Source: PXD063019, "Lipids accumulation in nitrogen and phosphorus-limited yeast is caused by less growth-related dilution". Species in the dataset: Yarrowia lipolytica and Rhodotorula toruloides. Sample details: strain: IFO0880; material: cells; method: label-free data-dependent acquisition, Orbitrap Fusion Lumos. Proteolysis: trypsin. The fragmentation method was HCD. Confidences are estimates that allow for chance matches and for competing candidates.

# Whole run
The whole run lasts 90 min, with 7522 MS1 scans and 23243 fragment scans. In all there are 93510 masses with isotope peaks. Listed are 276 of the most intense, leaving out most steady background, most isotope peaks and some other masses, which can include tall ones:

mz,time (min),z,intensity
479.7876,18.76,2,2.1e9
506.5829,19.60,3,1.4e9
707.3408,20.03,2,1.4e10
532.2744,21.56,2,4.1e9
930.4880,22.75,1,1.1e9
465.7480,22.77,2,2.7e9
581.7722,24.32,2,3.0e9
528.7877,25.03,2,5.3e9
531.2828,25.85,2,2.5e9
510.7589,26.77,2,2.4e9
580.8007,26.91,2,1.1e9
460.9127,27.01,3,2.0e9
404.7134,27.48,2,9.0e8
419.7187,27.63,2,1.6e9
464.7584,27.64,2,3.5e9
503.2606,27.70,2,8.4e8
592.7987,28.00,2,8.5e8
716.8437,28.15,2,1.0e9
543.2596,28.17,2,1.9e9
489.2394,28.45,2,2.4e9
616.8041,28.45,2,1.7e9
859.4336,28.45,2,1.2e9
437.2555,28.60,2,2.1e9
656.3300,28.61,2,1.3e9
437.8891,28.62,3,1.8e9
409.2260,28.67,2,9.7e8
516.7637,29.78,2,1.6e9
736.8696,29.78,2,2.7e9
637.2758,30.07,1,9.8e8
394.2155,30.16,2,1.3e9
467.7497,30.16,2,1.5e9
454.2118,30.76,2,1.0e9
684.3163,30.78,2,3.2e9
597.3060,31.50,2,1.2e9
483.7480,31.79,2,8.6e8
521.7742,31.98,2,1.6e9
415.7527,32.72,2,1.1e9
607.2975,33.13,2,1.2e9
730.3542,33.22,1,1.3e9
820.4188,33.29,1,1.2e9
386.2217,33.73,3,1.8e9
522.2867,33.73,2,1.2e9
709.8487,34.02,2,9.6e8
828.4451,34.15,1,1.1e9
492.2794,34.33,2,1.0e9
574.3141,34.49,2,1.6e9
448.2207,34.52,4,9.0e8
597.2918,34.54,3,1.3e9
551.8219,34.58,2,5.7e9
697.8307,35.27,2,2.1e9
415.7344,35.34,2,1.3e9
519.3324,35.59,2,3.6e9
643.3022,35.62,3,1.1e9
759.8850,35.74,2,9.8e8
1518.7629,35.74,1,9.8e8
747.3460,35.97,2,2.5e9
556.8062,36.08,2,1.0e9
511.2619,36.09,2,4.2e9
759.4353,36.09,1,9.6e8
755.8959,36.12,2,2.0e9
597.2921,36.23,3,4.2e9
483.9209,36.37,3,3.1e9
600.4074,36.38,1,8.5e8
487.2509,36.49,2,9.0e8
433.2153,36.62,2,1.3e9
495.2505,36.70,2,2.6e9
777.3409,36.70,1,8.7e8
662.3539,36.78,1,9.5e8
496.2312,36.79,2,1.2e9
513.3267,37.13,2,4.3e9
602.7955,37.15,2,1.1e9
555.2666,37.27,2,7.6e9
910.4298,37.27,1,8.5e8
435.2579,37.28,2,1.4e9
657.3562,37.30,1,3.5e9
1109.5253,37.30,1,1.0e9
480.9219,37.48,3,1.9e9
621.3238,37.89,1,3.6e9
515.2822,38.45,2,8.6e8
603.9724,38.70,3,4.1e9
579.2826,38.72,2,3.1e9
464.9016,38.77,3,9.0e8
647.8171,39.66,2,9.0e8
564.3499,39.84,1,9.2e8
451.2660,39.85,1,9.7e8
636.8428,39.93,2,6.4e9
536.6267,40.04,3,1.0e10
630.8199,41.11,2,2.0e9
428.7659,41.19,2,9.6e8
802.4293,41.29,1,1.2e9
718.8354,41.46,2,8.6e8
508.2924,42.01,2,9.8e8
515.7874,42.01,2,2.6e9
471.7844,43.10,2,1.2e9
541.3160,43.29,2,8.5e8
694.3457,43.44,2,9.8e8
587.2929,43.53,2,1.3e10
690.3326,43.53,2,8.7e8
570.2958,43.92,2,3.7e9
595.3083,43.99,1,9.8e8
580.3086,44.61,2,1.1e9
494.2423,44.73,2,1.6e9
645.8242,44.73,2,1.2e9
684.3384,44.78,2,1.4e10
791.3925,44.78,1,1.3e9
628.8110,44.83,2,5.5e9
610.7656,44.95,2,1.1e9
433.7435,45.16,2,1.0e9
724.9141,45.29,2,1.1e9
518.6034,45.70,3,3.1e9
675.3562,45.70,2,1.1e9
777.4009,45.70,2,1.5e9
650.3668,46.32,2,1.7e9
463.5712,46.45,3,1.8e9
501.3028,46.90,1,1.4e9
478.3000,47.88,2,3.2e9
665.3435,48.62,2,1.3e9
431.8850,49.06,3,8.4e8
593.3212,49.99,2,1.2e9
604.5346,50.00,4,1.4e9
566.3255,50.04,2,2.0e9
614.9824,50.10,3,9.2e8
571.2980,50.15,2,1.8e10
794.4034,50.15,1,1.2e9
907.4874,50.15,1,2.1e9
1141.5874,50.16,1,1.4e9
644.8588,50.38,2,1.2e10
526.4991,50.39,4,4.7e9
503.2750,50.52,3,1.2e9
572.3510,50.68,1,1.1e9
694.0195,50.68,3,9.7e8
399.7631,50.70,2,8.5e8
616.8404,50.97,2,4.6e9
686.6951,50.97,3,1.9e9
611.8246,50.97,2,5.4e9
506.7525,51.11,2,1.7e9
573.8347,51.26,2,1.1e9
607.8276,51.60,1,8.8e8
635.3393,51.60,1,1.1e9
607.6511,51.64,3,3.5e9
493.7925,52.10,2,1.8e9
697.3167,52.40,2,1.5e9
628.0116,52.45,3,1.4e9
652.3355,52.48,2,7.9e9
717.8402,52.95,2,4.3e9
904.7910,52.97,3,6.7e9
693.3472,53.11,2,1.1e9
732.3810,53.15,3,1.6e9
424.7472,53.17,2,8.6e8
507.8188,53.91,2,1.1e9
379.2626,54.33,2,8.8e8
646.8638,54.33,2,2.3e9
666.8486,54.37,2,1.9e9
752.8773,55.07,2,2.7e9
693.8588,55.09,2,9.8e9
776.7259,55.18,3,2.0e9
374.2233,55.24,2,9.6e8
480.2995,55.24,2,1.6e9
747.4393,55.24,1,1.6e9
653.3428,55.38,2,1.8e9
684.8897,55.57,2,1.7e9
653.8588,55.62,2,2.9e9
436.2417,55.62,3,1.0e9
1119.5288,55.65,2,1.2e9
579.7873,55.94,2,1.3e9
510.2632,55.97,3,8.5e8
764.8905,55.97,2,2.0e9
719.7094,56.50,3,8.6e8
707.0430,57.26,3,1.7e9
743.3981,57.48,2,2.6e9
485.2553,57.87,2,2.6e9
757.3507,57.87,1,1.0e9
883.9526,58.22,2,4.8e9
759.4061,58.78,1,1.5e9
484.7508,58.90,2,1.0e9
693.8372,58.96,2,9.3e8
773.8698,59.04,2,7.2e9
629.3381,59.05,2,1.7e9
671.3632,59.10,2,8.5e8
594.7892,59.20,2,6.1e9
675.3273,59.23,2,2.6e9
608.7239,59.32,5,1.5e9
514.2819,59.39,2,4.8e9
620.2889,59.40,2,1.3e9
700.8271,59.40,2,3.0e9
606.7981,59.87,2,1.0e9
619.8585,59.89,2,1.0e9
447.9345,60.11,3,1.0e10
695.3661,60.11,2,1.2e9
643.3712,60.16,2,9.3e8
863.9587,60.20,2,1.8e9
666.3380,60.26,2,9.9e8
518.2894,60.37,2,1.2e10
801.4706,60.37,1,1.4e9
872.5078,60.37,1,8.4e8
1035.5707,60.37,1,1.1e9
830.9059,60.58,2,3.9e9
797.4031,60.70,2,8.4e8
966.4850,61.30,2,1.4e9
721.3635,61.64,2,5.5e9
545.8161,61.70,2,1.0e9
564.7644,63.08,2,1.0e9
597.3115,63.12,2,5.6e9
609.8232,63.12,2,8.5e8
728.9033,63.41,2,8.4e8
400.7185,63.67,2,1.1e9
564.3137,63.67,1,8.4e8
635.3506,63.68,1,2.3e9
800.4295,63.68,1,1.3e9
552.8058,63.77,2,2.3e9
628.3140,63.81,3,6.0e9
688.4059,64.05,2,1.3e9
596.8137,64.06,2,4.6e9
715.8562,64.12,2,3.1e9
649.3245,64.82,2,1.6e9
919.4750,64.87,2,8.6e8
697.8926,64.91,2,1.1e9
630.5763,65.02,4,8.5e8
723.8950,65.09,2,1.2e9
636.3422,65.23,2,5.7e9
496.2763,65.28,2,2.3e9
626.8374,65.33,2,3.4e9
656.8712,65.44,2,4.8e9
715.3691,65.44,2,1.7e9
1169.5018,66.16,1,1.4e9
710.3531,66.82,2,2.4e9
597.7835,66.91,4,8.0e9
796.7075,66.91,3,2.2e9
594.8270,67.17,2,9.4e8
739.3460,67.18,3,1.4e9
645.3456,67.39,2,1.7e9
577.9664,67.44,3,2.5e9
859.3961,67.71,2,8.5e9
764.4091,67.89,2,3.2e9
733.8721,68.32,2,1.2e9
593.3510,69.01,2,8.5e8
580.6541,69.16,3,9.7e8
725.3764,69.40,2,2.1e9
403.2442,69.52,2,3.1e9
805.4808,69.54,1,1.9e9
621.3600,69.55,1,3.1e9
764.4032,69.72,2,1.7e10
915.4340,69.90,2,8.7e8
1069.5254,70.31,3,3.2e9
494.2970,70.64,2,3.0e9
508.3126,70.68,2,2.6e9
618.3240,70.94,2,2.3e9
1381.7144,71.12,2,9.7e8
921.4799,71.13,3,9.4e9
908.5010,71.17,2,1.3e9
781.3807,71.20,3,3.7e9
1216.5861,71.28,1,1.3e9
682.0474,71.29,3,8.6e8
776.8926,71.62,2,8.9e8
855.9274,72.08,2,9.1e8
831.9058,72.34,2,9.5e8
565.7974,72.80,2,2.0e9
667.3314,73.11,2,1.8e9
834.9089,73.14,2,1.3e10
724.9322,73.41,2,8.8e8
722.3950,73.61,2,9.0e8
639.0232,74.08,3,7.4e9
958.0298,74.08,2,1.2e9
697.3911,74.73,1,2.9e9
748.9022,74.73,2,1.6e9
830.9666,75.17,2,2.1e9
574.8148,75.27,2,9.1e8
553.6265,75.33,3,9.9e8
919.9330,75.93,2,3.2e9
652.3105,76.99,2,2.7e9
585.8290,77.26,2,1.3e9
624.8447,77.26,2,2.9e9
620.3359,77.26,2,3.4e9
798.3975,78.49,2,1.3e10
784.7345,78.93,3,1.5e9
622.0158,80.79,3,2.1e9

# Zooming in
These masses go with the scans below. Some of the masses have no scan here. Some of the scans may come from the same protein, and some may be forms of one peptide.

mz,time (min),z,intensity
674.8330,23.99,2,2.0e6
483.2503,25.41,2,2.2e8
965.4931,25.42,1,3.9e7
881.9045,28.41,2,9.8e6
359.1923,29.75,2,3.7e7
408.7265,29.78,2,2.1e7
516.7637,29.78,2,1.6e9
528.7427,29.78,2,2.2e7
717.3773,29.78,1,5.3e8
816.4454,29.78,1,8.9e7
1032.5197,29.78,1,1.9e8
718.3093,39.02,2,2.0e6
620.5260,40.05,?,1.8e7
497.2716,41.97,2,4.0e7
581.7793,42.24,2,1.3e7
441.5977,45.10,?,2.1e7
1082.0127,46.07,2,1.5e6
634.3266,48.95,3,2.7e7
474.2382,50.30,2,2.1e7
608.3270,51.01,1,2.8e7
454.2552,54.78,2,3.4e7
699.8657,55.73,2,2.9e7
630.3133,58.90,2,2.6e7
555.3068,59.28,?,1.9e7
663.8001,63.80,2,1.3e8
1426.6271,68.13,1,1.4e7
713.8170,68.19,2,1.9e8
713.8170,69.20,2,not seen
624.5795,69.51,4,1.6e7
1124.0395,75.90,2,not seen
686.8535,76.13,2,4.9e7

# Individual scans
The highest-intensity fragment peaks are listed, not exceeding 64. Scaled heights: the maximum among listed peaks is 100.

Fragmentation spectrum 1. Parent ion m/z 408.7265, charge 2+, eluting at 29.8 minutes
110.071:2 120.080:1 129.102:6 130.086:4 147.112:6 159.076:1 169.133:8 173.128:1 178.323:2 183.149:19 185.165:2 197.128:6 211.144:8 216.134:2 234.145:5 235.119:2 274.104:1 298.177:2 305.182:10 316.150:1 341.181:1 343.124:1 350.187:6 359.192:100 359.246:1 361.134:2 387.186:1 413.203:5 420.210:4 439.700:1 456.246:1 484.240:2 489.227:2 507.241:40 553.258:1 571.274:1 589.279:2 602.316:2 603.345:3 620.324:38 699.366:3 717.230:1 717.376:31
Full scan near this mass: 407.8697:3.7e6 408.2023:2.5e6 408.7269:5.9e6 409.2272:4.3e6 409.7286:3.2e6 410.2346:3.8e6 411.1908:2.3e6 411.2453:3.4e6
Explained peaks: {"y1": 147.112, "y2": 234.145, "y3": 305.182, "y4": 420.210, "y5": 507.241, "y6": 620.324, "y7": 717.376, "y7^2": 359.192, "b2": 197.128, "y1-18": 129.102, "y1-17": 130.086, "y2-18": 216.134, "y5-18": 489.227, "y6-18": 602.316, "y7-18": 699.366, "y7-18^2": 350.187, "a2": 169.133, "internal AS": 159.076, "internal PL-28": 183.149, "internal PL": 211.144, "internal SDA": 274.104, "internal PLS": 298.177, "internal LSD": 316.150, "internal SDAS": 361.134, "internal LSDA": 387.186, "internal PLSD": 413.203, "internal PLSDA": 484.240, "internal PLSDAS": 571.274}
Best match: VPLSDASK, probability 0.99
From: Phospho-2-dehydro-3-deoxyheptonate aldolase (RHTO0S_19e00166g, A0A061BNH9)

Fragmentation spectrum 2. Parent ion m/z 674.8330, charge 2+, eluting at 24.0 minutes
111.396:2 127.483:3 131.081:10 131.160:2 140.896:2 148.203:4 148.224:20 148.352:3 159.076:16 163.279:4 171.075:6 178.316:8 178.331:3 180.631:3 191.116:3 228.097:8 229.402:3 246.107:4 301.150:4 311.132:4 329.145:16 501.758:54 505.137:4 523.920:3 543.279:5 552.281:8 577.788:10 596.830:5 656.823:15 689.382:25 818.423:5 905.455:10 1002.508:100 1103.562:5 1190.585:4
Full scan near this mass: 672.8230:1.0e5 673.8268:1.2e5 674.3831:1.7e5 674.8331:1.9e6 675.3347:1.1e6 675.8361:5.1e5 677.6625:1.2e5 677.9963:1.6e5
Explained peaks: {"y7": 689.382, "y8": 818.423, "y9": 905.455, "y10": 1002.508, "y10^2": 501.758, "y11": 1103.562, "y11^2": 552.281, "y12": 1190.585, "b2": 159.076, "b3": 246.107, "y11-18^2": 543.279, "b3-18": 228.097, "b4-18": 329.145, "a2": 131.081}
Best match: SASTPSEPSTSAVK, probability 0.90
From: Holocytochrome c-type synthase (FGENESH: predicted gene_11.126, A0A0K3CJF0)

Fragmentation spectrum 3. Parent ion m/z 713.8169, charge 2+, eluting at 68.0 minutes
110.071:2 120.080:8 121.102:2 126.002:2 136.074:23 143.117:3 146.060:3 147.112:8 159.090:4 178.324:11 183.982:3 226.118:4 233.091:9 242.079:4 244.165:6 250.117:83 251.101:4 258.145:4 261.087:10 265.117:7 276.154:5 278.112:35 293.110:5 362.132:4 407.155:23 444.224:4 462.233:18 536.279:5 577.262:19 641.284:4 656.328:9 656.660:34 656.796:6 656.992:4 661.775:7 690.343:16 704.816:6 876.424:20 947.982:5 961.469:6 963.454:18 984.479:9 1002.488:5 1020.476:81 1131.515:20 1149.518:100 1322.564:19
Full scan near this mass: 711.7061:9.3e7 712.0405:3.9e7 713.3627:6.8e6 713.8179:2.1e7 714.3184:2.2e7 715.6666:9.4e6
Explained peaks: {"y1": 147.112, "y2": 276.154, "y3": 462.233, "y4": 577.262, "y5": 690.343, "y6": 876.424, "y7": 963.454, "y8": 1020.476, "y9": 1149.518, "y10^2": 656.796, "b2": 278.112, "b3": 407.155, "y2-18": 258.145, "y3-18": 444.224, "y9-18": 1131.515, "b2-17": 261.087, "a2": 250.117, "parent-18^2": 704.816, "internal YE-28": 265.117, "internal YE": 293.110, "imm Y": 136.074, "imm W": 159.090}
Best match: NYEGSWLDWEK, probability 0.99
From: BY PROTMAP: gi|472580523|gb|EMS18315.1| endoplasmic reticulum protein [Rhodosporidium toruloides NP11] gi|647401908|emb|CDR48263.1| RHTO0S16e04808g1_1 [Rhodosporidium toruloides] (FGENESH: predicted gene_7.8, A0A0K3CGP4)

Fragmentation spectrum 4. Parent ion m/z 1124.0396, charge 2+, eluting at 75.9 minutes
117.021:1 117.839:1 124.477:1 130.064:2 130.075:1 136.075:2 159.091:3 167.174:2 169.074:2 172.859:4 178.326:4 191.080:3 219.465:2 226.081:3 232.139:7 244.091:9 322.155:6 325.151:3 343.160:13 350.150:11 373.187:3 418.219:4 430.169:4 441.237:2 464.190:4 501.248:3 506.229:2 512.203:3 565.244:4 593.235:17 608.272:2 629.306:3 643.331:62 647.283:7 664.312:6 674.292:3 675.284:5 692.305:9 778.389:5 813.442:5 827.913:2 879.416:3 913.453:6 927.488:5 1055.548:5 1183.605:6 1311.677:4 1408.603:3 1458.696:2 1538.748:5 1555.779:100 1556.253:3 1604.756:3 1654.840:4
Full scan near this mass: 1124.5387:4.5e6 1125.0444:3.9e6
Explained peaks: {"y2": 232.139, "y3": 418.219, "y6": 643.331, "y8": 813.442, "y9": 927.488, "y10": 1055.548, "y11": 1183.605, "y12": 1311.677, "y13": 1458.696, "y14": 1555.779, "y14^2": 778.389, "y15": 1654.840, "y15^2": 827.913, "b2": 350.150, "b3": 464.190, "b4": 593.235, "b5": 692.305, "b13": 1604.756, "y14-17": 1538.748, "b5-18": 674.292, "b5-17": 675.284, "a2": 322.155, "a4": 565.244, "a5": 664.312, "internal NE-18": 226.081, "internal NE": 244.091, "internal NEV-18": 325.151, "internal NEV": 343.160, "internal PFQ": 373.187, "internal WNE": 430.169, "internal PFQQ": 501.248, "internal PFQQQ": 629.306, "imm Y": 136.075, "imm W": 159.091}
Best match: YWNEVPFQQQNGIPGAWGR, probability 0.99
From: BY PROTMAP: gi|472584091|gb|EMS21697.1| amino acid transmembrane transporter [Rhodosporidium toruloides NP11] gi|647394586|emb|CDR35817.1| RHTO0S01e07734g1_1 [Rhodosporidium toruloides] (FGENESH: predicted gene_10.19, A0A0K3CQ72)

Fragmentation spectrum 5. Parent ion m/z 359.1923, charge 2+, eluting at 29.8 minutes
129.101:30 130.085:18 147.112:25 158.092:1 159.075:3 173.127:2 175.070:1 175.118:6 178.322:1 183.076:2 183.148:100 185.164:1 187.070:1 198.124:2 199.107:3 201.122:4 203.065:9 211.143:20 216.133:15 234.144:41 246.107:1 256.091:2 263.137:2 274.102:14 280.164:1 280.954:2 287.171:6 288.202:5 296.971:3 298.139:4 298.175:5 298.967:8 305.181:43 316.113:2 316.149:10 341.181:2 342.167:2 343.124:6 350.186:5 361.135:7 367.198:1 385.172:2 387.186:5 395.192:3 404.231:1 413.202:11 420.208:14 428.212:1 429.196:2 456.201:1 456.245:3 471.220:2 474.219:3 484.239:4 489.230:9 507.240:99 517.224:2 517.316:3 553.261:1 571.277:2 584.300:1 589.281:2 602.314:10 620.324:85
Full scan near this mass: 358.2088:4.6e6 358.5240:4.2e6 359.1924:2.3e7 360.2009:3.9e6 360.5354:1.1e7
Relative to scan 1, this peptide measures about 99.07 Da lighter. The two peak together, so the shorter may have broken off the longer in the ion source. Shared peaks include scan 1's y1, y2, y3, y4, y5 and y6.
Explained peaks: {"y1": 147.112, "y2": 234.144, "y3": 305.181, "y4": 420.208, "y5": 507.240, "y6": 620.324, "b2": 211.143, "b3": 298.175, "b4": 413.202, "b5": 484.239, "b6": 571.277, "y1-18": 129.101, "y1-17": 130.085, "y2-18": 216.133, "y3-18": 287.171, "y5-18": 489.230, "y6-18": 602.314, "b3-18": 280.164, "b4-18": 395.192, "b6-18": 553.261, "a2": 183.148, "a5": 456.245, "parent-18^2": 350.186, "internal AS": 159.075, "internal LS-28": 173.127, "internal SD-28": 175.070, "internal DA": 187.070, "internal LS": 201.122, "internal SD": 203.065, "internal SDA-18": 256.091, "internal SDA": 274.102, "internal LSD-18": 298.139, "internal LSD": 316.149, "internal SDAS": 361.135, "internal LSDA": 387.186}
Best match: PLSDASK, probability 0.99
From: Phospho-2-dehydro-3-deoxyheptonate aldolase (RHTO0S_19e00166g, A0A061BNH9)

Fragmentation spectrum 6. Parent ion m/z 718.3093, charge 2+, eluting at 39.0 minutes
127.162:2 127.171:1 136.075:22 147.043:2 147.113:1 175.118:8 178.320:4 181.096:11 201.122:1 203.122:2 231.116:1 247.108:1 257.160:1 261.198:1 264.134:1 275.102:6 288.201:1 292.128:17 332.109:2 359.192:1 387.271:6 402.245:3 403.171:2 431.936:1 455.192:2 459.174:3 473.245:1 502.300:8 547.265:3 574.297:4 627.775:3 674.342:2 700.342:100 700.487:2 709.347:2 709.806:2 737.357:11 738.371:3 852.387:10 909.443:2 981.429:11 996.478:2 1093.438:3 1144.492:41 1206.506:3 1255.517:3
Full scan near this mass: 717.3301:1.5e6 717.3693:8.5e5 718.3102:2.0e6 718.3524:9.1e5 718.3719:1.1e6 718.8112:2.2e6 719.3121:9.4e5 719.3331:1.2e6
Explained peaks: {"y1": 175.118, "y2": 288.201, "y3": 402.245, "y5": 574.297, "y6": 737.357, "y7": 852.387, "y8": 981.429, "y9": 1144.492, "b2": 292.128, "b3": 455.192, "y10-17": 1255.517, "y10-18^2": 627.775, "b2-17": 275.102, "a2": 264.134, "parent-17^2": 709.806, "imm Y": 136.075}
Best match: YQYEDYGDNIR, probability 0.50; else YQYEDYGDNLR, probability 0.50
I/L variants: identical fragment masses.
From: Phospho-2-dehydro-3-deoxyheptonate aldolase (RHTO0S_19e00166g, A0A061BNH9)

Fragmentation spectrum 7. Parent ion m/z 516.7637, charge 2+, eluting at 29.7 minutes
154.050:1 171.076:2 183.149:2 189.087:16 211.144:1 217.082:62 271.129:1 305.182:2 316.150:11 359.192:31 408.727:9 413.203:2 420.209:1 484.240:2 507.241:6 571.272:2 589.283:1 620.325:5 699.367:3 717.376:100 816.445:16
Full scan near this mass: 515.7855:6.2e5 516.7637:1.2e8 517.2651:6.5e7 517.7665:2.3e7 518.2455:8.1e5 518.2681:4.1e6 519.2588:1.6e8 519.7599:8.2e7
Relative to scan 1, this peptide measures about 216.07 Da heavier. The two peak together, so the shorter may have broken off the longer in the ion source. Shared peaks include scan 1's y3, y4, y5, y6, y7 and y7^2. Shifted by that mass: scan 1's b2 to 413.203 (b4 here).
Explained peaks: {"y3": 305.182, "y4": 420.209, "y5": 507.241, "y6": 620.325, "y7": 717.376, "y7^2": 359.192, "y8": 816.445, "y8^2": 408.727, "b2": 217.082, "b3": 316.150, "b4": 413.203, "y7-18": 699.367, "a2": 189.087, "internal PL-28": 183.149, "internal PL": 211.144, "internal PLSDA": 484.240, "internal PLSDAS": 571.272}
Best match: SEVPLSDASK, probability 0.99
From: Phospho-2-dehydro-3-deoxyheptonate aldolase (RHTO0S_19e00166g, A0A061BNH9)

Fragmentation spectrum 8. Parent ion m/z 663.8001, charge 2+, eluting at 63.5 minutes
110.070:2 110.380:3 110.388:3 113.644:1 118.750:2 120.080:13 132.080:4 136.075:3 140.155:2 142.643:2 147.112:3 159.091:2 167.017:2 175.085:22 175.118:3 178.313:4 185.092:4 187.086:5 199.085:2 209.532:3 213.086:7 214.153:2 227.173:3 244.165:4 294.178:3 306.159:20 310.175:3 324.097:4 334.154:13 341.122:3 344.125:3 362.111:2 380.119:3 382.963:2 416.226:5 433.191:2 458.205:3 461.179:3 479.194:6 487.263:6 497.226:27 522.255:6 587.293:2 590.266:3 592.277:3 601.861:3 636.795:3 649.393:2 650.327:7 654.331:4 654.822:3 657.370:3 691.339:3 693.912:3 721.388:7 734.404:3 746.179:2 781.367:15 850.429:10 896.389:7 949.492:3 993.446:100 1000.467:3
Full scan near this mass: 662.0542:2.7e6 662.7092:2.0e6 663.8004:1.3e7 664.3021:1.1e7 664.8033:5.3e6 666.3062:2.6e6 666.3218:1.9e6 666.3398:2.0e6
Explained peaks: {"y1": 175.118, "y4": 416.226, "y5": 487.263, "y6": 650.327, "y7": 781.367, "y8": 896.389, "y9": 993.446, "y9^2": 497.226, "y10^2": 590.266, "b2": 334.154, "a2": 306.159, "internal PS": 185.092, "internal PD": 213.086, "internal PDM": 344.125, "imm F": 120.080, "imm Y": 136.075, "imm W": 159.091}
Best match: FWPDMYAGPSR, probability 0.99
From: BY PROTMAP: gi|472586161|gb|EMS23689.1| transcription regulator PAB1642 [Rhodosporidium toruloides NP11] gi|647397753|emb|CDR40989.1| RHTO0S05e10440g1_1 [Rhodosporidium toruloides] (FGENESH: predicted gene_12.294, A0A0K3CMT9)

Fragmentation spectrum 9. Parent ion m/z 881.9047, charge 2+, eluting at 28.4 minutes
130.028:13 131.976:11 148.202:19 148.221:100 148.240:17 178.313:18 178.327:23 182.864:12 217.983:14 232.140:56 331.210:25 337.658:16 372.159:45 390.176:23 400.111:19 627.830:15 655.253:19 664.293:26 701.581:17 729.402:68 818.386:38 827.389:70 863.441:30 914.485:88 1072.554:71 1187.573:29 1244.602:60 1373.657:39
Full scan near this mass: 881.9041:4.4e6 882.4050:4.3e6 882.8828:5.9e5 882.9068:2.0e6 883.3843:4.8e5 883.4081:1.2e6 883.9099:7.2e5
Explained peaks: {"y2": 232.140, "y3": 331.210, "y8": 729.402, "y10": 914.485, "y12": 1072.554, "y13": 1187.573, "y14": 1244.602, "y15": 1373.657, "b3": 390.176, "b3-18": 372.159}
Best match: ELM[Oxidation]EGDGTGQGGGQVVGR, probability 0.90
From: Uncharacterized protein (FGENESH: predicted gene_8.456, A0A0K3CJP3)

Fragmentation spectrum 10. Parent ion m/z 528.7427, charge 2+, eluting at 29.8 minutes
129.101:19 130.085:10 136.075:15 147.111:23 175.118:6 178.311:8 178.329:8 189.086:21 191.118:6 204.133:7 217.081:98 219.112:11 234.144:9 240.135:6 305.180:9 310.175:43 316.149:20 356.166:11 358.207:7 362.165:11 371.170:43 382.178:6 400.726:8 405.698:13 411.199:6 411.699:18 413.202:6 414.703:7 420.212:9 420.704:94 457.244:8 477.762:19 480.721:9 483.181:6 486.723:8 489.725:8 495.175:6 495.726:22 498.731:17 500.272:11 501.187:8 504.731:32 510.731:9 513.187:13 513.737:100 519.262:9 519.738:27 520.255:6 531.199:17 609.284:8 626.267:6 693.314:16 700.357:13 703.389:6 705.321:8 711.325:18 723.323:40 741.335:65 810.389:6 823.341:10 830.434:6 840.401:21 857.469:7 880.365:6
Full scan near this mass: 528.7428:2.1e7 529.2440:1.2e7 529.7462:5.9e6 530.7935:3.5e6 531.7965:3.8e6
Relative to scan 7, this peptide measures about 23.96 Da heavier. The peaks in common include that scan's b2, b3, b4 and y3. Moved by the same mass, divided by the ion's charge: scan 7's y5 to 531.199, y7 to 741.335, y7^2 to 371.170, y8 to 840.401, y8^2 to 420.704.
Explained peaks: {"y1": 147.111, "y2": 234.144, "y3": 305.180, "y5": 531.199, "y7": 741.335, "y7^2": 371.170, "y8": 840.401, "y8^2": 420.704, "b2": 217.081, "b3": 316.149, "b4": 413.202, "b8": 823.341, "y1-18": 129.101, "y1-17": 130.085, "y5-18": 513.187, "y6-18": 626.267, "y7-18": 723.323, "y7-18^2": 362.165, "y8-18^2": 411.699, "a2": 189.086, "parent-18^2": 519.738}
Best match: SEVPLSDASK plus an aluminium ion in place of three protons (+23.958 Da), site not determined, probability 0.90
From: Phospho-2-dehydro-3-deoxyheptonate aldolase (RHTO0S_19e00166g, A0A061BNH9)

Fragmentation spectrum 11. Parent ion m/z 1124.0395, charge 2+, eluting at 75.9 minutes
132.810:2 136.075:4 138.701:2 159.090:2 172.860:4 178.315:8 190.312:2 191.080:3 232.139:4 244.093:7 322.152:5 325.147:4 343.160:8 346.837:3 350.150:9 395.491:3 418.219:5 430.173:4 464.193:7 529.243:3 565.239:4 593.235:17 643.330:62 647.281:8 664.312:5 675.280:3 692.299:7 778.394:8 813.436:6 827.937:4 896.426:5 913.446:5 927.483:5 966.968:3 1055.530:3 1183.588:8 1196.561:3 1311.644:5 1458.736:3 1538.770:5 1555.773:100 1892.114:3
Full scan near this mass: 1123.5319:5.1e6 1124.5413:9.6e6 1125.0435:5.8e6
The same precursor as scan 4 and at about the same time. The peaks in common include scan 4's y3, y6, y8, y9, y10, y11, y14 and y14^2.
Explained peaks: {"y2": 232.139, "y3": 418.219, "y6": 643.330, "y8": 813.436, "y9": 927.483, "y10": 1055.530, "y11": 1183.588, "y12": 1311.644, "y13": 1458.736, "y14": 1555.773, "y14^2": 778.394, "y15^2": 827.937, "b2": 350.150, "b3": 464.193, "b4": 593.235, "b5": 692.299, "y5-17": 529.243, "y14-17": 1538.770, "b5-17": 675.280, "a2": 322.152, "a4": 565.239, "a5": 664.312, "internal NE": 244.093, "internal NEV": 343.160, "internal WNE": 430.173, "imm Y": 136.075, "imm W": 159.090}
Best match: YWNEVPFQQQNGIPGAWGR, probability 0.99
From: BY PROTMAP: gi|472584091|gb|EMS21697.1| amino acid transmembrane transporter [Rhodosporidium toruloides NP11] gi|647394586|emb|CDR35817.1| RHTO0S01e07734g1_1 [Rhodosporidium toruloides] (FGENESH: predicted gene_10.19, A0A0K3CQ72)

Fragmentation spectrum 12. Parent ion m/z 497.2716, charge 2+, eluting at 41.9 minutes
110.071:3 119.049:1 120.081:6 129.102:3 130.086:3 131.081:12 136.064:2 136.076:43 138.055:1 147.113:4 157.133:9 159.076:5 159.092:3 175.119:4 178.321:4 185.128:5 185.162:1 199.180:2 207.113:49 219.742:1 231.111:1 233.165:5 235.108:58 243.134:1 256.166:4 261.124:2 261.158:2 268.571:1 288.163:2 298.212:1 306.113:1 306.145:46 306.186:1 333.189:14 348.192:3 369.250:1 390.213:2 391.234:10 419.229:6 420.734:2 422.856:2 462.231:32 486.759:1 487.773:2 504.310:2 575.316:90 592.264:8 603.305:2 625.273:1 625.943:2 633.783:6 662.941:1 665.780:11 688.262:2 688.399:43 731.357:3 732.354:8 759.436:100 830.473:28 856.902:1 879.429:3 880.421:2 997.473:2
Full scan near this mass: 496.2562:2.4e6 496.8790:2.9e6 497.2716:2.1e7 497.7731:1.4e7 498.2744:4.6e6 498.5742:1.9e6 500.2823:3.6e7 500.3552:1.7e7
Explained peaks: {"y1": 175.119, "y3": 333.189, "y4": 462.231, "y5": 575.316, "y5^2": 288.163, "y6": 688.399, "y7": 759.436, "y8": 830.473, "b2": 235.108, "b3": 306.145, "b4": 419.229, "a2": 207.113, "a4": 391.234, "internal TG-28": 131.081, "internal AI-28": 157.133, "internal TG": 159.076, "internal AI": 185.128, "internal LE": 243.134, "internal AAI": 256.166, "internal AIL": 298.212, "internal AAIL": 369.250, "imm Y": 136.076}
Best match: YAAILETGR, probability 0.99
From: BY PROTMAP: gi|472584824|gb|EMS22399.1| L-serine dehydratase [Rhodosporidium toruloides NP11] gi|647401041|emb|CDR46977.1| RHTO0S13e04324g1_1 [Rhodosporidium toruloides] (FGENESH: predicted gene_18.71, A0A0K3CPK4)

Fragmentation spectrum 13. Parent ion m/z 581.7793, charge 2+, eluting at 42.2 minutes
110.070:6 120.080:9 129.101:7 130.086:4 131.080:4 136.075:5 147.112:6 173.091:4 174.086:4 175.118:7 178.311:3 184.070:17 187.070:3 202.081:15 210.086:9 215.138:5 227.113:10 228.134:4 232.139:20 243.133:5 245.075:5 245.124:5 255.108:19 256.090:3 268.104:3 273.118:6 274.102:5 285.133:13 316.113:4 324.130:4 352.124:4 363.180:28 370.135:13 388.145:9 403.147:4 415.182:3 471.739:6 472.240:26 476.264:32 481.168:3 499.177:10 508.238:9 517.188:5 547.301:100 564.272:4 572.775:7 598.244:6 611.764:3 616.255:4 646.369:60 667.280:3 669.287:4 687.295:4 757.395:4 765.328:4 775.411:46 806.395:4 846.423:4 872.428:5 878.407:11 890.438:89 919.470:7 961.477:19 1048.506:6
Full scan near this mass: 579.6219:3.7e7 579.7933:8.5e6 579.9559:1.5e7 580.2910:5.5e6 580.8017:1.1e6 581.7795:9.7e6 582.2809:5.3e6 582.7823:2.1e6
Explained peaks: {"y1": 175.118, "y2": 232.139, "y3": 363.180, "y4": 476.264, "y5": 547.301, "y6": 646.369, "y7": 775.411, "y8": 890.438, "y9": 961.477, "y10": 1048.506, "b3": 202.081, "b4": 273.118, "b5": 388.145, "b6": 517.188, "b7": 616.255, "b8": 687.295, "y7-18": 757.395, "y8-18": 872.428, "y9-18^2": 472.240, "b3-18": 184.070, "b4-18": 255.108, "b5-18": 370.135, "b6-18": 499.177, "b7-18": 598.244, "b8-18": 669.287, "a3": 174.086, "a4": 245.124, "parent-18^2": 572.775, "internal AD": 187.070, "internal DE": 245.075, "internal SAD-18": 256.090, "internal SAD": 274.102, "internal ADE": 316.113, "internal SADE": 403.147, "internal ADEV": 415.182}
Best match: GGSADEVALMGR, probability 0.99
From: Uncharacterized protein (FGENESH: predicted gene_7.90, A0A0K3CDP9)

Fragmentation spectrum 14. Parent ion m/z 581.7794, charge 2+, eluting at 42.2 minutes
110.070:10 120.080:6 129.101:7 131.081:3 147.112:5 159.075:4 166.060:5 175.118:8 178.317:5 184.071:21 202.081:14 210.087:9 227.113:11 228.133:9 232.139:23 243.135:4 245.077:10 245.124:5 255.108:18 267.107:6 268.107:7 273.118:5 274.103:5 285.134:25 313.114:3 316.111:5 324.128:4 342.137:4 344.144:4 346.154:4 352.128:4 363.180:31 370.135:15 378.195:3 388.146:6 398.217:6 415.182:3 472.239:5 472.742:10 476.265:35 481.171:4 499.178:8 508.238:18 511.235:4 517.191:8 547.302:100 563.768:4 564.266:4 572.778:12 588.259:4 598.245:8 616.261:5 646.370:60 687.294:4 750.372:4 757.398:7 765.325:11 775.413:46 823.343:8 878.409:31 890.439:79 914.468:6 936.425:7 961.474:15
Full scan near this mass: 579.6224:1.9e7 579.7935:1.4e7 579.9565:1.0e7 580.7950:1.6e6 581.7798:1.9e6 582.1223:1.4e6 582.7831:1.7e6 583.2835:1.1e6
The same precursor as scan 13 and at about the same time. The peaks in common include scan 13's y2, y3, y4, y5, y6, y7, y8 and y9.
Explained peaks: {"y1": 175.118, "y2": 232.139, "y3": 363.180, "y4": 476.265, "y5": 547.302, "y6": 646.370, "y7": 775.413, "y8": 890.439, "y9": 961.474, "b3": 202.081, "b4": 273.118, "b5": 388.146, "b6": 517.191, "b7": 616.261, "b8": 687.294, "y3-17": 346.154, "y7-18": 757.398, "y9-18^2": 472.239, "b3-18": 184.071, "b4-18": 255.108, "b5-18": 370.135, "b6-18": 499.178, "b7-18": 598.245, "a4": 245.124, "a7": 588.259, "parent-18^2": 572.778, "internal SA-28": 131.081, "internal SA": 159.075, "internal DE": 245.077, "internal SAD": 274.103, "internal DEV": 344.144, "internal ADEV": 415.182}
Best match: GGSADEVALMGR, probability 0.99
From: Uncharacterized protein (FGENESH: predicted gene_7.90, A0A0K3CDP9)

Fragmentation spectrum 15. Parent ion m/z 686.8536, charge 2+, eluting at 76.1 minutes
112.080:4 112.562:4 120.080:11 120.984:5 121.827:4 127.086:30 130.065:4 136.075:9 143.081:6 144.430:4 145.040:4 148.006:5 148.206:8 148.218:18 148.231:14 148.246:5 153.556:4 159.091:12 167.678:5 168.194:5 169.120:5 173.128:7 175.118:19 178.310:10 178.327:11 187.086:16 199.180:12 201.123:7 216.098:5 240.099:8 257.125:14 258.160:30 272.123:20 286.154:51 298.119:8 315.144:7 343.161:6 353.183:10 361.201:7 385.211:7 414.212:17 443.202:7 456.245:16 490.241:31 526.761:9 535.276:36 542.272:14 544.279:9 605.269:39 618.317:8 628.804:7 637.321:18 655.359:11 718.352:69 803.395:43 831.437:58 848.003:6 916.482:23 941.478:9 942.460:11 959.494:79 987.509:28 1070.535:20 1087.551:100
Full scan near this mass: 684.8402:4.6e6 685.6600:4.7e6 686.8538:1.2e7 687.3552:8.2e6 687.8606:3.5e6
Explained peaks: {"y1": 175.118, "y3": 490.241, "y4": 605.269, "y5": 718.352, "y6": 831.437, "y7": 959.494, "y8": 1087.551, "y8^2": 544.279, "y9^2": 637.321, "b2": 286.154, "b3": 414.212, "b4": 542.272, "b5": 655.359, "y7-18": 941.478, "y7-17": 942.460, "y8-17": 1070.535, "y8-18^2": 535.276, "y9-17^2": 628.804, "a2": 258.160, "internal QQ": 257.125, "internal WQ": 315.144, "internal WQQ": 443.202, "imm W": 159.091}
Best match: VWQQILDWER, probability 0.99
From: Holocytochrome c-type synthase (FGENESH: predicted gene_11.126, A0A0K3CJF0)
Likely also present: AAELALGQWAWR/2 at m/z 686.36, with b2 143.081, b3 272.123, b4 385.211, b5 456.245, y4 618.317, y6 803.395, y7 916.482, y8 987.509

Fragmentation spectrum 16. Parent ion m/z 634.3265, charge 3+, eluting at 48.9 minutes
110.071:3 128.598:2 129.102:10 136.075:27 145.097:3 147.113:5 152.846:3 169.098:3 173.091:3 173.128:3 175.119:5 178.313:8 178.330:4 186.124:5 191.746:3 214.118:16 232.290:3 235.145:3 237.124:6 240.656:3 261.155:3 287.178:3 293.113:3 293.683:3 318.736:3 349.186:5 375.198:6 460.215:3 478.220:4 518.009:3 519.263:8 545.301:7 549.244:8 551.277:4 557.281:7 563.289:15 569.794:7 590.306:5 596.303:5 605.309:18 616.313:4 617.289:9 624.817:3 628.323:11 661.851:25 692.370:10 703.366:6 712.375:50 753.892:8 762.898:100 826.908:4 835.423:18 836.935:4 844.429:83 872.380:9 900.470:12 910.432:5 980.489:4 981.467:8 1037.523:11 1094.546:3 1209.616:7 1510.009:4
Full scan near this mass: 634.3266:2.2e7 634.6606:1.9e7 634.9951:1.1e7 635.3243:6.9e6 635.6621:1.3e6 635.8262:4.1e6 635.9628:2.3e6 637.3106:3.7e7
Explained peaks: {"y1": 147.113, "y2": 261.155, "y4": 375.198, "y6": 545.301, "y9": 900.470, "y10": 1037.523, "y10^2": 519.263, "y13^2": 661.851, "y14^2": 712.375, "y15^2": 762.898, "y16^2": 844.429, "y16^3": 563.289, "b3": 214.118, "b5": 478.220, "b7": 692.370, "b11^2": 569.794, "b12": 1209.616, "b12^2": 605.309, "y1-18": 129.102, "y14-18^2": 703.366, "y15-18^2": 753.892, "y16-18^2": 835.423, "b5-18": 460.215, "b12-18^2": 596.303, "a3": 186.124, "parent-18^3": 628.323, "internal AT-28": 145.097, "internal AT": 173.091, "imm H": 110.071, "imm Y": 136.075}
Best match: GGVYTTLATHHAFGLGGNK, probability 0.99
From: Uncharacterized protein (YALI1_B16419g, A0A1H6PX82, Yarrowia lipolytica)

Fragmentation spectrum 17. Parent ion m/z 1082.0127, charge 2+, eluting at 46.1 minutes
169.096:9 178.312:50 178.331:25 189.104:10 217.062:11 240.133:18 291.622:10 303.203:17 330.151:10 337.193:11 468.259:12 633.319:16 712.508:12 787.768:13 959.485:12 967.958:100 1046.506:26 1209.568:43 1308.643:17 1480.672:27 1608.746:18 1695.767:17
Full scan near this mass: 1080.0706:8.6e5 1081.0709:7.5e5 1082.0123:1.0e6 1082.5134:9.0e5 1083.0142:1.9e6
Explained peaks: {"y3": 303.203, "y6": 633.319, "y11": 1046.506, "y12": 1209.568, "y13": 1308.643, "y15": 1480.672, "y17": 1608.746, "y18": 1695.767, "y21^2": 967.958, "internal PA": 169.096, "internal PAA": 240.133}
Best match: VEPAASGAGDVYGADAVSQN[Deamidated]GVK, probability 0.85
From: BY PROTMAP: gi|472584091|gb|EMS21697.1| amino acid transmembrane transporter [Rhodosporidium toruloides NP11] gi|647394586|emb|CDR35817.1| RHTO0S01e07734g1_1 [Rhodosporidium toruloides] (FGENESH: predicted gene_10.19, A0A0K3CQ72)

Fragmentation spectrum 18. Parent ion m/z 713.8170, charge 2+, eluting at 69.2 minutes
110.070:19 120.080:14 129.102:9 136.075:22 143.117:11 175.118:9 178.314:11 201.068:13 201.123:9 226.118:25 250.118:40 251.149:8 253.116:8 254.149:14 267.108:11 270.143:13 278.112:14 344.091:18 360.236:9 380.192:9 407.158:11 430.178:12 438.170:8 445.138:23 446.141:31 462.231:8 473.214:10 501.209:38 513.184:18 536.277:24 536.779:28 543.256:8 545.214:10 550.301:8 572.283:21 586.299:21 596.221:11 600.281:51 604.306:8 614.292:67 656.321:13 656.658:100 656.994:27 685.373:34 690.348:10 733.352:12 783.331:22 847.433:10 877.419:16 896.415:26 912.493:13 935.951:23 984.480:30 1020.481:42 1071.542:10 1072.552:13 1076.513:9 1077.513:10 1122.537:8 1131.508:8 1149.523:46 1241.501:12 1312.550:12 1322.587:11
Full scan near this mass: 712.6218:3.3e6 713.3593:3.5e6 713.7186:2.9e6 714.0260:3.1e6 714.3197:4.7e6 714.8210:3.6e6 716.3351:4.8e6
Same precursor as scan 3. Shared peaks include scan 3's b2, b3, y3, y5, y8 and y9.
Explained peaks: {"y3": 462.231, "y5": 690.348, "y8": 1020.481, "y9": 1149.523, "b2": 278.112, "b3": 407.158, "y1-18": 129.102, "y9-18": 1131.508, "a2": 250.118, "imm Y": 136.075}
Best match: NYEGSWLDWEK, probability 0.90
From: BY PROTMAP: gi|472580523|gb|EMS18315.1| endoplasmic reticulum protein [Rhodosporidium toruloides NP11] gi|647401908|emb|CDR48263.1| RHTO0S16e04808g1_1 [Rhodosporidium toruloides] (FGENESH: predicted gene_7.8, A0A0K3CGP4)

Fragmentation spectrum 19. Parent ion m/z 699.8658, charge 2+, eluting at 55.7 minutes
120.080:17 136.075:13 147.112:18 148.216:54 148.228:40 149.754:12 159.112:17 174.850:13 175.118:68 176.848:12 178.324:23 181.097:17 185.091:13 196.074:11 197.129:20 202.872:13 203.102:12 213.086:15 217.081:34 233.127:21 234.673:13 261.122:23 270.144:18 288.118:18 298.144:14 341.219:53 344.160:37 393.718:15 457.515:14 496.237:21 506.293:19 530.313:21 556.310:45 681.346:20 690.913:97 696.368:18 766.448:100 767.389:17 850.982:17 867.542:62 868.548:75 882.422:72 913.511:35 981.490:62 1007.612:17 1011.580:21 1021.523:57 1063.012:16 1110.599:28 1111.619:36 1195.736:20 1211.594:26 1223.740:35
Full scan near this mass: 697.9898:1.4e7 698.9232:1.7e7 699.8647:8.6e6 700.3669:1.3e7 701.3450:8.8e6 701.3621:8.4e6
Explained peaks: {"y1": 147.112, "y3": 341.219, "y5": 556.310, "y7": 766.448, "y8": 913.511, "y10": 1111.619, "b2": 217.081, "b3": 288.118, "internal APT": 270.144, "imm F": 120.080}
Best match: TDAPTFPLSQPPK, probability 0.99
From: MoaB/Mog domain-containing protein (FGENESH: predicted gene_8.350, A0A0K3CFY6)

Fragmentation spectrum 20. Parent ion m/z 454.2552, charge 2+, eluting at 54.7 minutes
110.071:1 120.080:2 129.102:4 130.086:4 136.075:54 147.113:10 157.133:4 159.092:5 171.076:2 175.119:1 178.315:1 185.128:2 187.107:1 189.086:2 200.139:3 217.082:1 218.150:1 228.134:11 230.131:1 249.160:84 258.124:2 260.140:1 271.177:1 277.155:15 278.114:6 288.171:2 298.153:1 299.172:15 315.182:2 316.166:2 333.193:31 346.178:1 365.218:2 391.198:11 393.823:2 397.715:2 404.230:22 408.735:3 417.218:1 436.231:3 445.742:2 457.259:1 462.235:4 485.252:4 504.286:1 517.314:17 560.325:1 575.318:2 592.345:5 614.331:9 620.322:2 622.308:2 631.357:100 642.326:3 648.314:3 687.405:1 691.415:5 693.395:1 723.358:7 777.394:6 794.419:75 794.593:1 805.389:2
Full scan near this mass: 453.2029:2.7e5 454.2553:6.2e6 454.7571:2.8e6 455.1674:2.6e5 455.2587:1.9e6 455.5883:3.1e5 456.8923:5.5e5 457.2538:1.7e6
Explained peaks: {"y1": 147.113, "y2": 333.193, "y3": 404.230, "y4": 517.314, "y5": 631.357, "y6": 794.419, "y6^2": 397.715, "b2": 277.155, "b3": 391.198, "b4": 504.286, "b5": 575.318, "y1-18": 129.102, "y1-17": 130.086, "y2-18": 315.182, "y2-17": 316.166, "y5-17": 614.331, "y6-17": 777.394, "a2": 249.160, "parent-17^2": 445.742, "internal LA-28": 157.133, "internal LA": 185.128, "internal NL-28": 200.139, "internal NL": 228.134, "internal AW-28": 230.131, "internal AW": 258.124, "internal YN": 278.114, "internal NLA": 299.172, "internal YNLA": 462.235, "internal NLAW": 485.252, "imm Y": 136.075, "imm W": 159.092}
Best match: LYNLAWK, probability 0.99
From: BY PROTMAP: gi|472586161|gb|EMS23689.1| transcription regulator PAB1642 [Rhodosporidium toruloides NP11] gi|647397753|emb|CDR40989.1| RHTO0S05e10440g1_1 [Rhodosporidium toruloides] (FGENESH: predicted gene_12.294, A0A0K3CMT9)

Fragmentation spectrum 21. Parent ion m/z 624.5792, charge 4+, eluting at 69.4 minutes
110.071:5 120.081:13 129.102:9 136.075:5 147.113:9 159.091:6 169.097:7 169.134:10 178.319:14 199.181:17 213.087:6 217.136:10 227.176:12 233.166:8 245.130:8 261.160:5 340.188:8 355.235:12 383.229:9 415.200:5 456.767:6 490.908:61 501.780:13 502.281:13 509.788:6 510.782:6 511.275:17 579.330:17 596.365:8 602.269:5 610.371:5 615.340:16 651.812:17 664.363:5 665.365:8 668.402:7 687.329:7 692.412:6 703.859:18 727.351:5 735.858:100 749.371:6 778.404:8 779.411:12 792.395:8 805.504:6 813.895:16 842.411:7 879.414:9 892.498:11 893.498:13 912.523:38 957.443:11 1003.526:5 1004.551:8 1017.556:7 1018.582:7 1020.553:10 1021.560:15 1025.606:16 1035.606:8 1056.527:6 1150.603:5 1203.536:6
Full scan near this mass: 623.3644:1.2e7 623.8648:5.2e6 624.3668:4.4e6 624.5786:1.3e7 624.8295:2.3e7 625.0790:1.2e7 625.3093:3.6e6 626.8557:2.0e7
Explained peaks: {"y1": 147.113, "y8": 842.411, "y9": 957.443, "y10": 1056.527, "y11": 1203.536, "y11^2": 602.269, "y12^2": 651.812, "y13^2": 687.329, "y14^2": 735.858, "y14^3": 490.908, "y15^2": 792.395, "b6": 668.402, "b7^2": 383.229, "b8": 912.523, "b8^2": 456.767, "b9": 1025.606, "y1-18": 129.102, "y14-64^2": 703.859, "y14-17^2": 727.351, "internal PA": 169.097, "internal PF-28": 217.136, "internal FL-28": 233.166, "internal PF": 245.130, "internal FL": 261.160, "internal PEL": 340.188, "internal PAVM[Oxidation]": 415.200, "imm H": 110.071, "imm F": 120.081}
Best match: ISKPELPFLPAVM[Oxidation]VDASHANSQK, probability 0.99
From: Phospho-2-dehydro-3-deoxyheptonate aldolase (RHTO0S_19e00166g, A0A061BNH9)

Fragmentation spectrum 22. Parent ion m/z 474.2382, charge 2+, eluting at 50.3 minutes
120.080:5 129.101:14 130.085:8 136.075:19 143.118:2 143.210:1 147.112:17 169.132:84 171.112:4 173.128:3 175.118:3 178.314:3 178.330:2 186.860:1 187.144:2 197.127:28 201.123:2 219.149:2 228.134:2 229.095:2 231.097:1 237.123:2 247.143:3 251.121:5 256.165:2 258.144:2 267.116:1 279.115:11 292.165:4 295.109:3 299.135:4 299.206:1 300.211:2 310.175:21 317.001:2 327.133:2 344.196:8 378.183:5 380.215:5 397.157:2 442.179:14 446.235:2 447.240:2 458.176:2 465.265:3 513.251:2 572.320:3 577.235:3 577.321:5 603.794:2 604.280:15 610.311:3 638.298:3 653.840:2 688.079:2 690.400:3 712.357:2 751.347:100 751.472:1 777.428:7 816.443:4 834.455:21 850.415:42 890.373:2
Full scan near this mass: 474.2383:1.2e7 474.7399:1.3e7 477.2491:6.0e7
Explained peaks: nothing assigned
Best match: no reliable match

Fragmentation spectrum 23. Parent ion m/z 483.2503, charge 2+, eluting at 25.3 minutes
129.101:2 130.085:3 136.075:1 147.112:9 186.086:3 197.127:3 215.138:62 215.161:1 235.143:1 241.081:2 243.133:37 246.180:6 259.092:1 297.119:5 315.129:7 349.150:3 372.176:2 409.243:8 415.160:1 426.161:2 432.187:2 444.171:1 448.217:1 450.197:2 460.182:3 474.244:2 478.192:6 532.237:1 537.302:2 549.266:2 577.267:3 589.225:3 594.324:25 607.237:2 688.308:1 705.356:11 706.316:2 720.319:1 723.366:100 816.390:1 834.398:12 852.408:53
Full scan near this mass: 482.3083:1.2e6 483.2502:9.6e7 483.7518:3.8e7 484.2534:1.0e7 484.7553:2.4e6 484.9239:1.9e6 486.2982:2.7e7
Explained peaks: {"y1": 147.112, "y2": 246.180, "y3": 409.243, "y4": 537.302, "y5": 594.324, "y6": 723.366, "y7": 852.408, "b2": 243.133, "b3": 372.176, "b6": 720.319, "y1-18": 129.101, "y1-17": 130.085, "y6-18": 705.356, "y7-18": 834.398, "a2": 215.138, "parent-18^2": 474.244, "internal GQ": 186.086, "internal EE-18": 241.081, "internal EE": 259.092, "internal EGQ-18": 297.119, "internal EGQ": 315.129, "internal GQY": 349.150, "internal EEGQ": 444.171, "internal GQYV": 448.217, "internal EGQY": 478.192, "imm Y": 136.075}
Best match: LEEGQYVK, probability 0.99
From: MoaB/Mog domain-containing protein (FGENESH: predicted gene_8.350, A0A0K3CFY6)

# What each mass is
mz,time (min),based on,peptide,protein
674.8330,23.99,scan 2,SASTPSEPSTSAVK,Holocytochrome c-type synthase (A0A0K3CJF0)
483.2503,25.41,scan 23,LEEGQYVK,MoaB/Mog domain-containing protein (A0A0K3CFY6)
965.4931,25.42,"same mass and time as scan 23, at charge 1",LEEGQYVK,MoaB/Mog domain-containing protein (A0A0K3CFY6)
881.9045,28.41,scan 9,ELM[Oxidation]EGDGTGQGGGQVVGR,Uncharacterized protein (A0A0K3CJP3)
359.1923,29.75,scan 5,PLSDASK,Phospho-2-dehydro-3-deoxyheptonate aldolase (A0A061BNH9)
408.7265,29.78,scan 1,VPLSDASK,Phospho-2-dehydro-3-deoxyheptonate aldolase (A0A061BNH9)
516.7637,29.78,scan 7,SEVPLSDASK,Phospho-2-dehydro-3-deoxyheptonate aldolase (A0A061BNH9)
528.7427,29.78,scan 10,SEVPLSDASK with an aluminium ion in place of three protons (+23.958 Da) (unlocalised),Phospho-2-dehydro-3-deoxyheptonate aldolase (A0A061BNH9)
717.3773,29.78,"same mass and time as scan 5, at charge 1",PLSDASK,Phospho-2-dehydro-3-deoxyheptonate aldolase (A0A061BNH9)
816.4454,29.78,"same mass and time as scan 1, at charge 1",VPLSDASK,Phospho-2-dehydro-3-deoxyheptonate aldolase (A0A061BNH9)
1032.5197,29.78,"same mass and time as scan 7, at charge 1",SEVPLSDASK,Phospho-2-dehydro-3-deoxyheptonate aldolase (A0A061BNH9)
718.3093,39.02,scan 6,YQYEDYGDNIR (I or L uncertain),Phospho-2-dehydro-3-deoxyheptonate aldolase (A0A061BNH9)
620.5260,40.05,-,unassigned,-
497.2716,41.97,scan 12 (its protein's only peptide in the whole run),YAAILETGR,BY PROTMAP: gi|472584824|gb|EMS22399.1| L-serine dehydratase [Rhodosporidium toruloides NP11] gi|647401041|emb|CDR46977.1| RHTO0S13e04324g1_1 [Rhodosporidium toruloides] (A0A0K3CPK4) (rests on one peptide)
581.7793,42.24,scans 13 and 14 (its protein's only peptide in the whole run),GGSADEVALMGR,Uncharacterized protein (A0A0K3CDP9) (rests on one peptide)
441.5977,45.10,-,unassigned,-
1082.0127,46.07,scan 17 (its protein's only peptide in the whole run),VEPAASGAGDVYGADAVSQN[Deamidated]GVK,BY PROTMAP: gi|472584091|gb|EMS21697.1| amino acid transmembrane transporter [Rhodosporidium toruloides NP11] gi|647394586|emb|CDR35817.1| RHTO0S01e07734g1_1 [Rhodosporidium toruloides] (A0A0K3CQ72) (rests on one peptide)
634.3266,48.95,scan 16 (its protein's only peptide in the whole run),GGVYTTLATHHAFGLGGNK,Uncharacterized protein (A0A1H6PX82) (rests on one peptide)
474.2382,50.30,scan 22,unassigned,-
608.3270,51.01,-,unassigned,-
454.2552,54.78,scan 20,LYNLAWK,BY PROTMAP: gi|472586161|gb|EMS23689.1| transcription regulator PAB1642 [Rhodosporidium toruloides NP11] gi|647397753|emb|CDR40989.1| RHTO0S05e10440g1_1 [Rhodosporidium toruloides] (A0A0K3CMT9)
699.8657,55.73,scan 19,TDAPTFPLSQPPK,MoaB/Mog domain-containing protein (A0A0K3CFY6)
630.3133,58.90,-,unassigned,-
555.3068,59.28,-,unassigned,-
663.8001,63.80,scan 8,FWPDMYAGPSR,BY PROTMAP: gi|472586161|gb|EMS23689.1| transcription regulator PAB1642 [Rhodosporidium toruloides NP11] gi|647397753|emb|CDR40989.1| RHTO0S05e10440g1_1 [Rhodosporidium toruloides] (A0A0K3CMT9)
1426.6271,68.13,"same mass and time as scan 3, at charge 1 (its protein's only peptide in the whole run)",NYEGSWLDWEK,BY PROTMAP: gi|472580523|gb|EMS18315.1| endoplasmic reticulum protein [Rhodosporidium toruloides NP11] gi|647401908|emb|CDR48263.1| RHTO0S16e04808g1_1 [Rhodosporidium toruloides] (A0A0K3CGP4) (rests on one peptide)
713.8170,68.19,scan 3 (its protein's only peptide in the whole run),NYEGSWLDWEK,BY PROTMAP: gi|472580523|gb|EMS18315.1| endoplasmic reticulum protein [Rhodosporidium toruloides NP11] gi|647401908|emb|CDR48263.1| RHTO0S16e04808g1_1 [Rhodosporidium toruloides] (A0A0K3CGP4) (rests on one peptide)
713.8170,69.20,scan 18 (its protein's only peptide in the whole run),NYEGSWLDWEK,BY PROTMAP: gi|472580523|gb|EMS18315.1| endoplasmic reticulum protein [Rhodosporidium toruloides NP11] gi|647401908|emb|CDR48263.1| RHTO0S16e04808g1_1 [Rhodosporidium toruloides] (A0A0K3CGP4) (rests on one peptide)
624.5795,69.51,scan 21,ISKPELPFLPAVM[Oxidation]VDASHANSQK,Phospho-2-dehydro-3-deoxyheptonate aldolase (A0A061BNH9)
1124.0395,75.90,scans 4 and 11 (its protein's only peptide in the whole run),YWNEVPFQQQNGIPGAWGR,BY PROTMAP: gi|472584091|gb|EMS21697.1| amino acid transmembrane transporter [Rhodosporidium toruloides NP11] gi|647394586|emb|CDR35817.1| RHTO0S01e07734g1_1 [Rhodosporidium toruloides] (A0A0K3CQ72) (rests on one peptide)
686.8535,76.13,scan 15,VWQQILDWER,Holocytochrome c-type synthase (A0A0K3CJF0)

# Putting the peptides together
- Scans 1, 5, 6, 7, 10 and 21: 5 peptides of Phospho-2-dehydro-3-deoxyheptonate aldolase (RHTO0S_19e00166g, A0A061BNH9). These scans cover residues 12-22, 37-46 and 269-291 of its 371 residues.
- Scans 2 and 15: 2 peptides of Holocytochrome c-type synthase (FGENESH: predicted gene_11.126, A0A0K3CJF0). These scans cover residues 80-93 and 166-175 of its 340 residues.
- Scans 4, 11 and 17: 2 peptides of BY PROTMAP: gi|472584091|gb|EMS21697.1| amino acid transmembrane transporter [Rhodosporidium toruloides NP11] gi|647394586|emb|CDR35817.1| RHTO0S01e07734g1_1 [Rhodosporidium toruloides] (FGENESH: predicted gene_10.19, A0A0K3CQ72). These scans cover residues 19-41 and 225-243 of its 554 residues.
- Scans 8 and 20: 2 peptides of BY PROTMAP: gi|472586161|gb|EMS23689.1| transcription regulator PAB1642 [Rhodosporidium toruloides NP11] gi|647397753|emb|CDR40989.1| RHTO0S05e10440g1_1 [Rhodosporidium toruloides] (FGENESH: predicted gene_12.294, A0A0K3CMT9). These scans cover residues 165-171 and 247-257 of its 301 residues.
- Scans 19 and 23: 2 peptides of MoaB/Mog domain-containing protein (FGENESH: predicted gene_8.350, A0A0K3CFY6). These scans cover residues 37-57 of its 319 residues.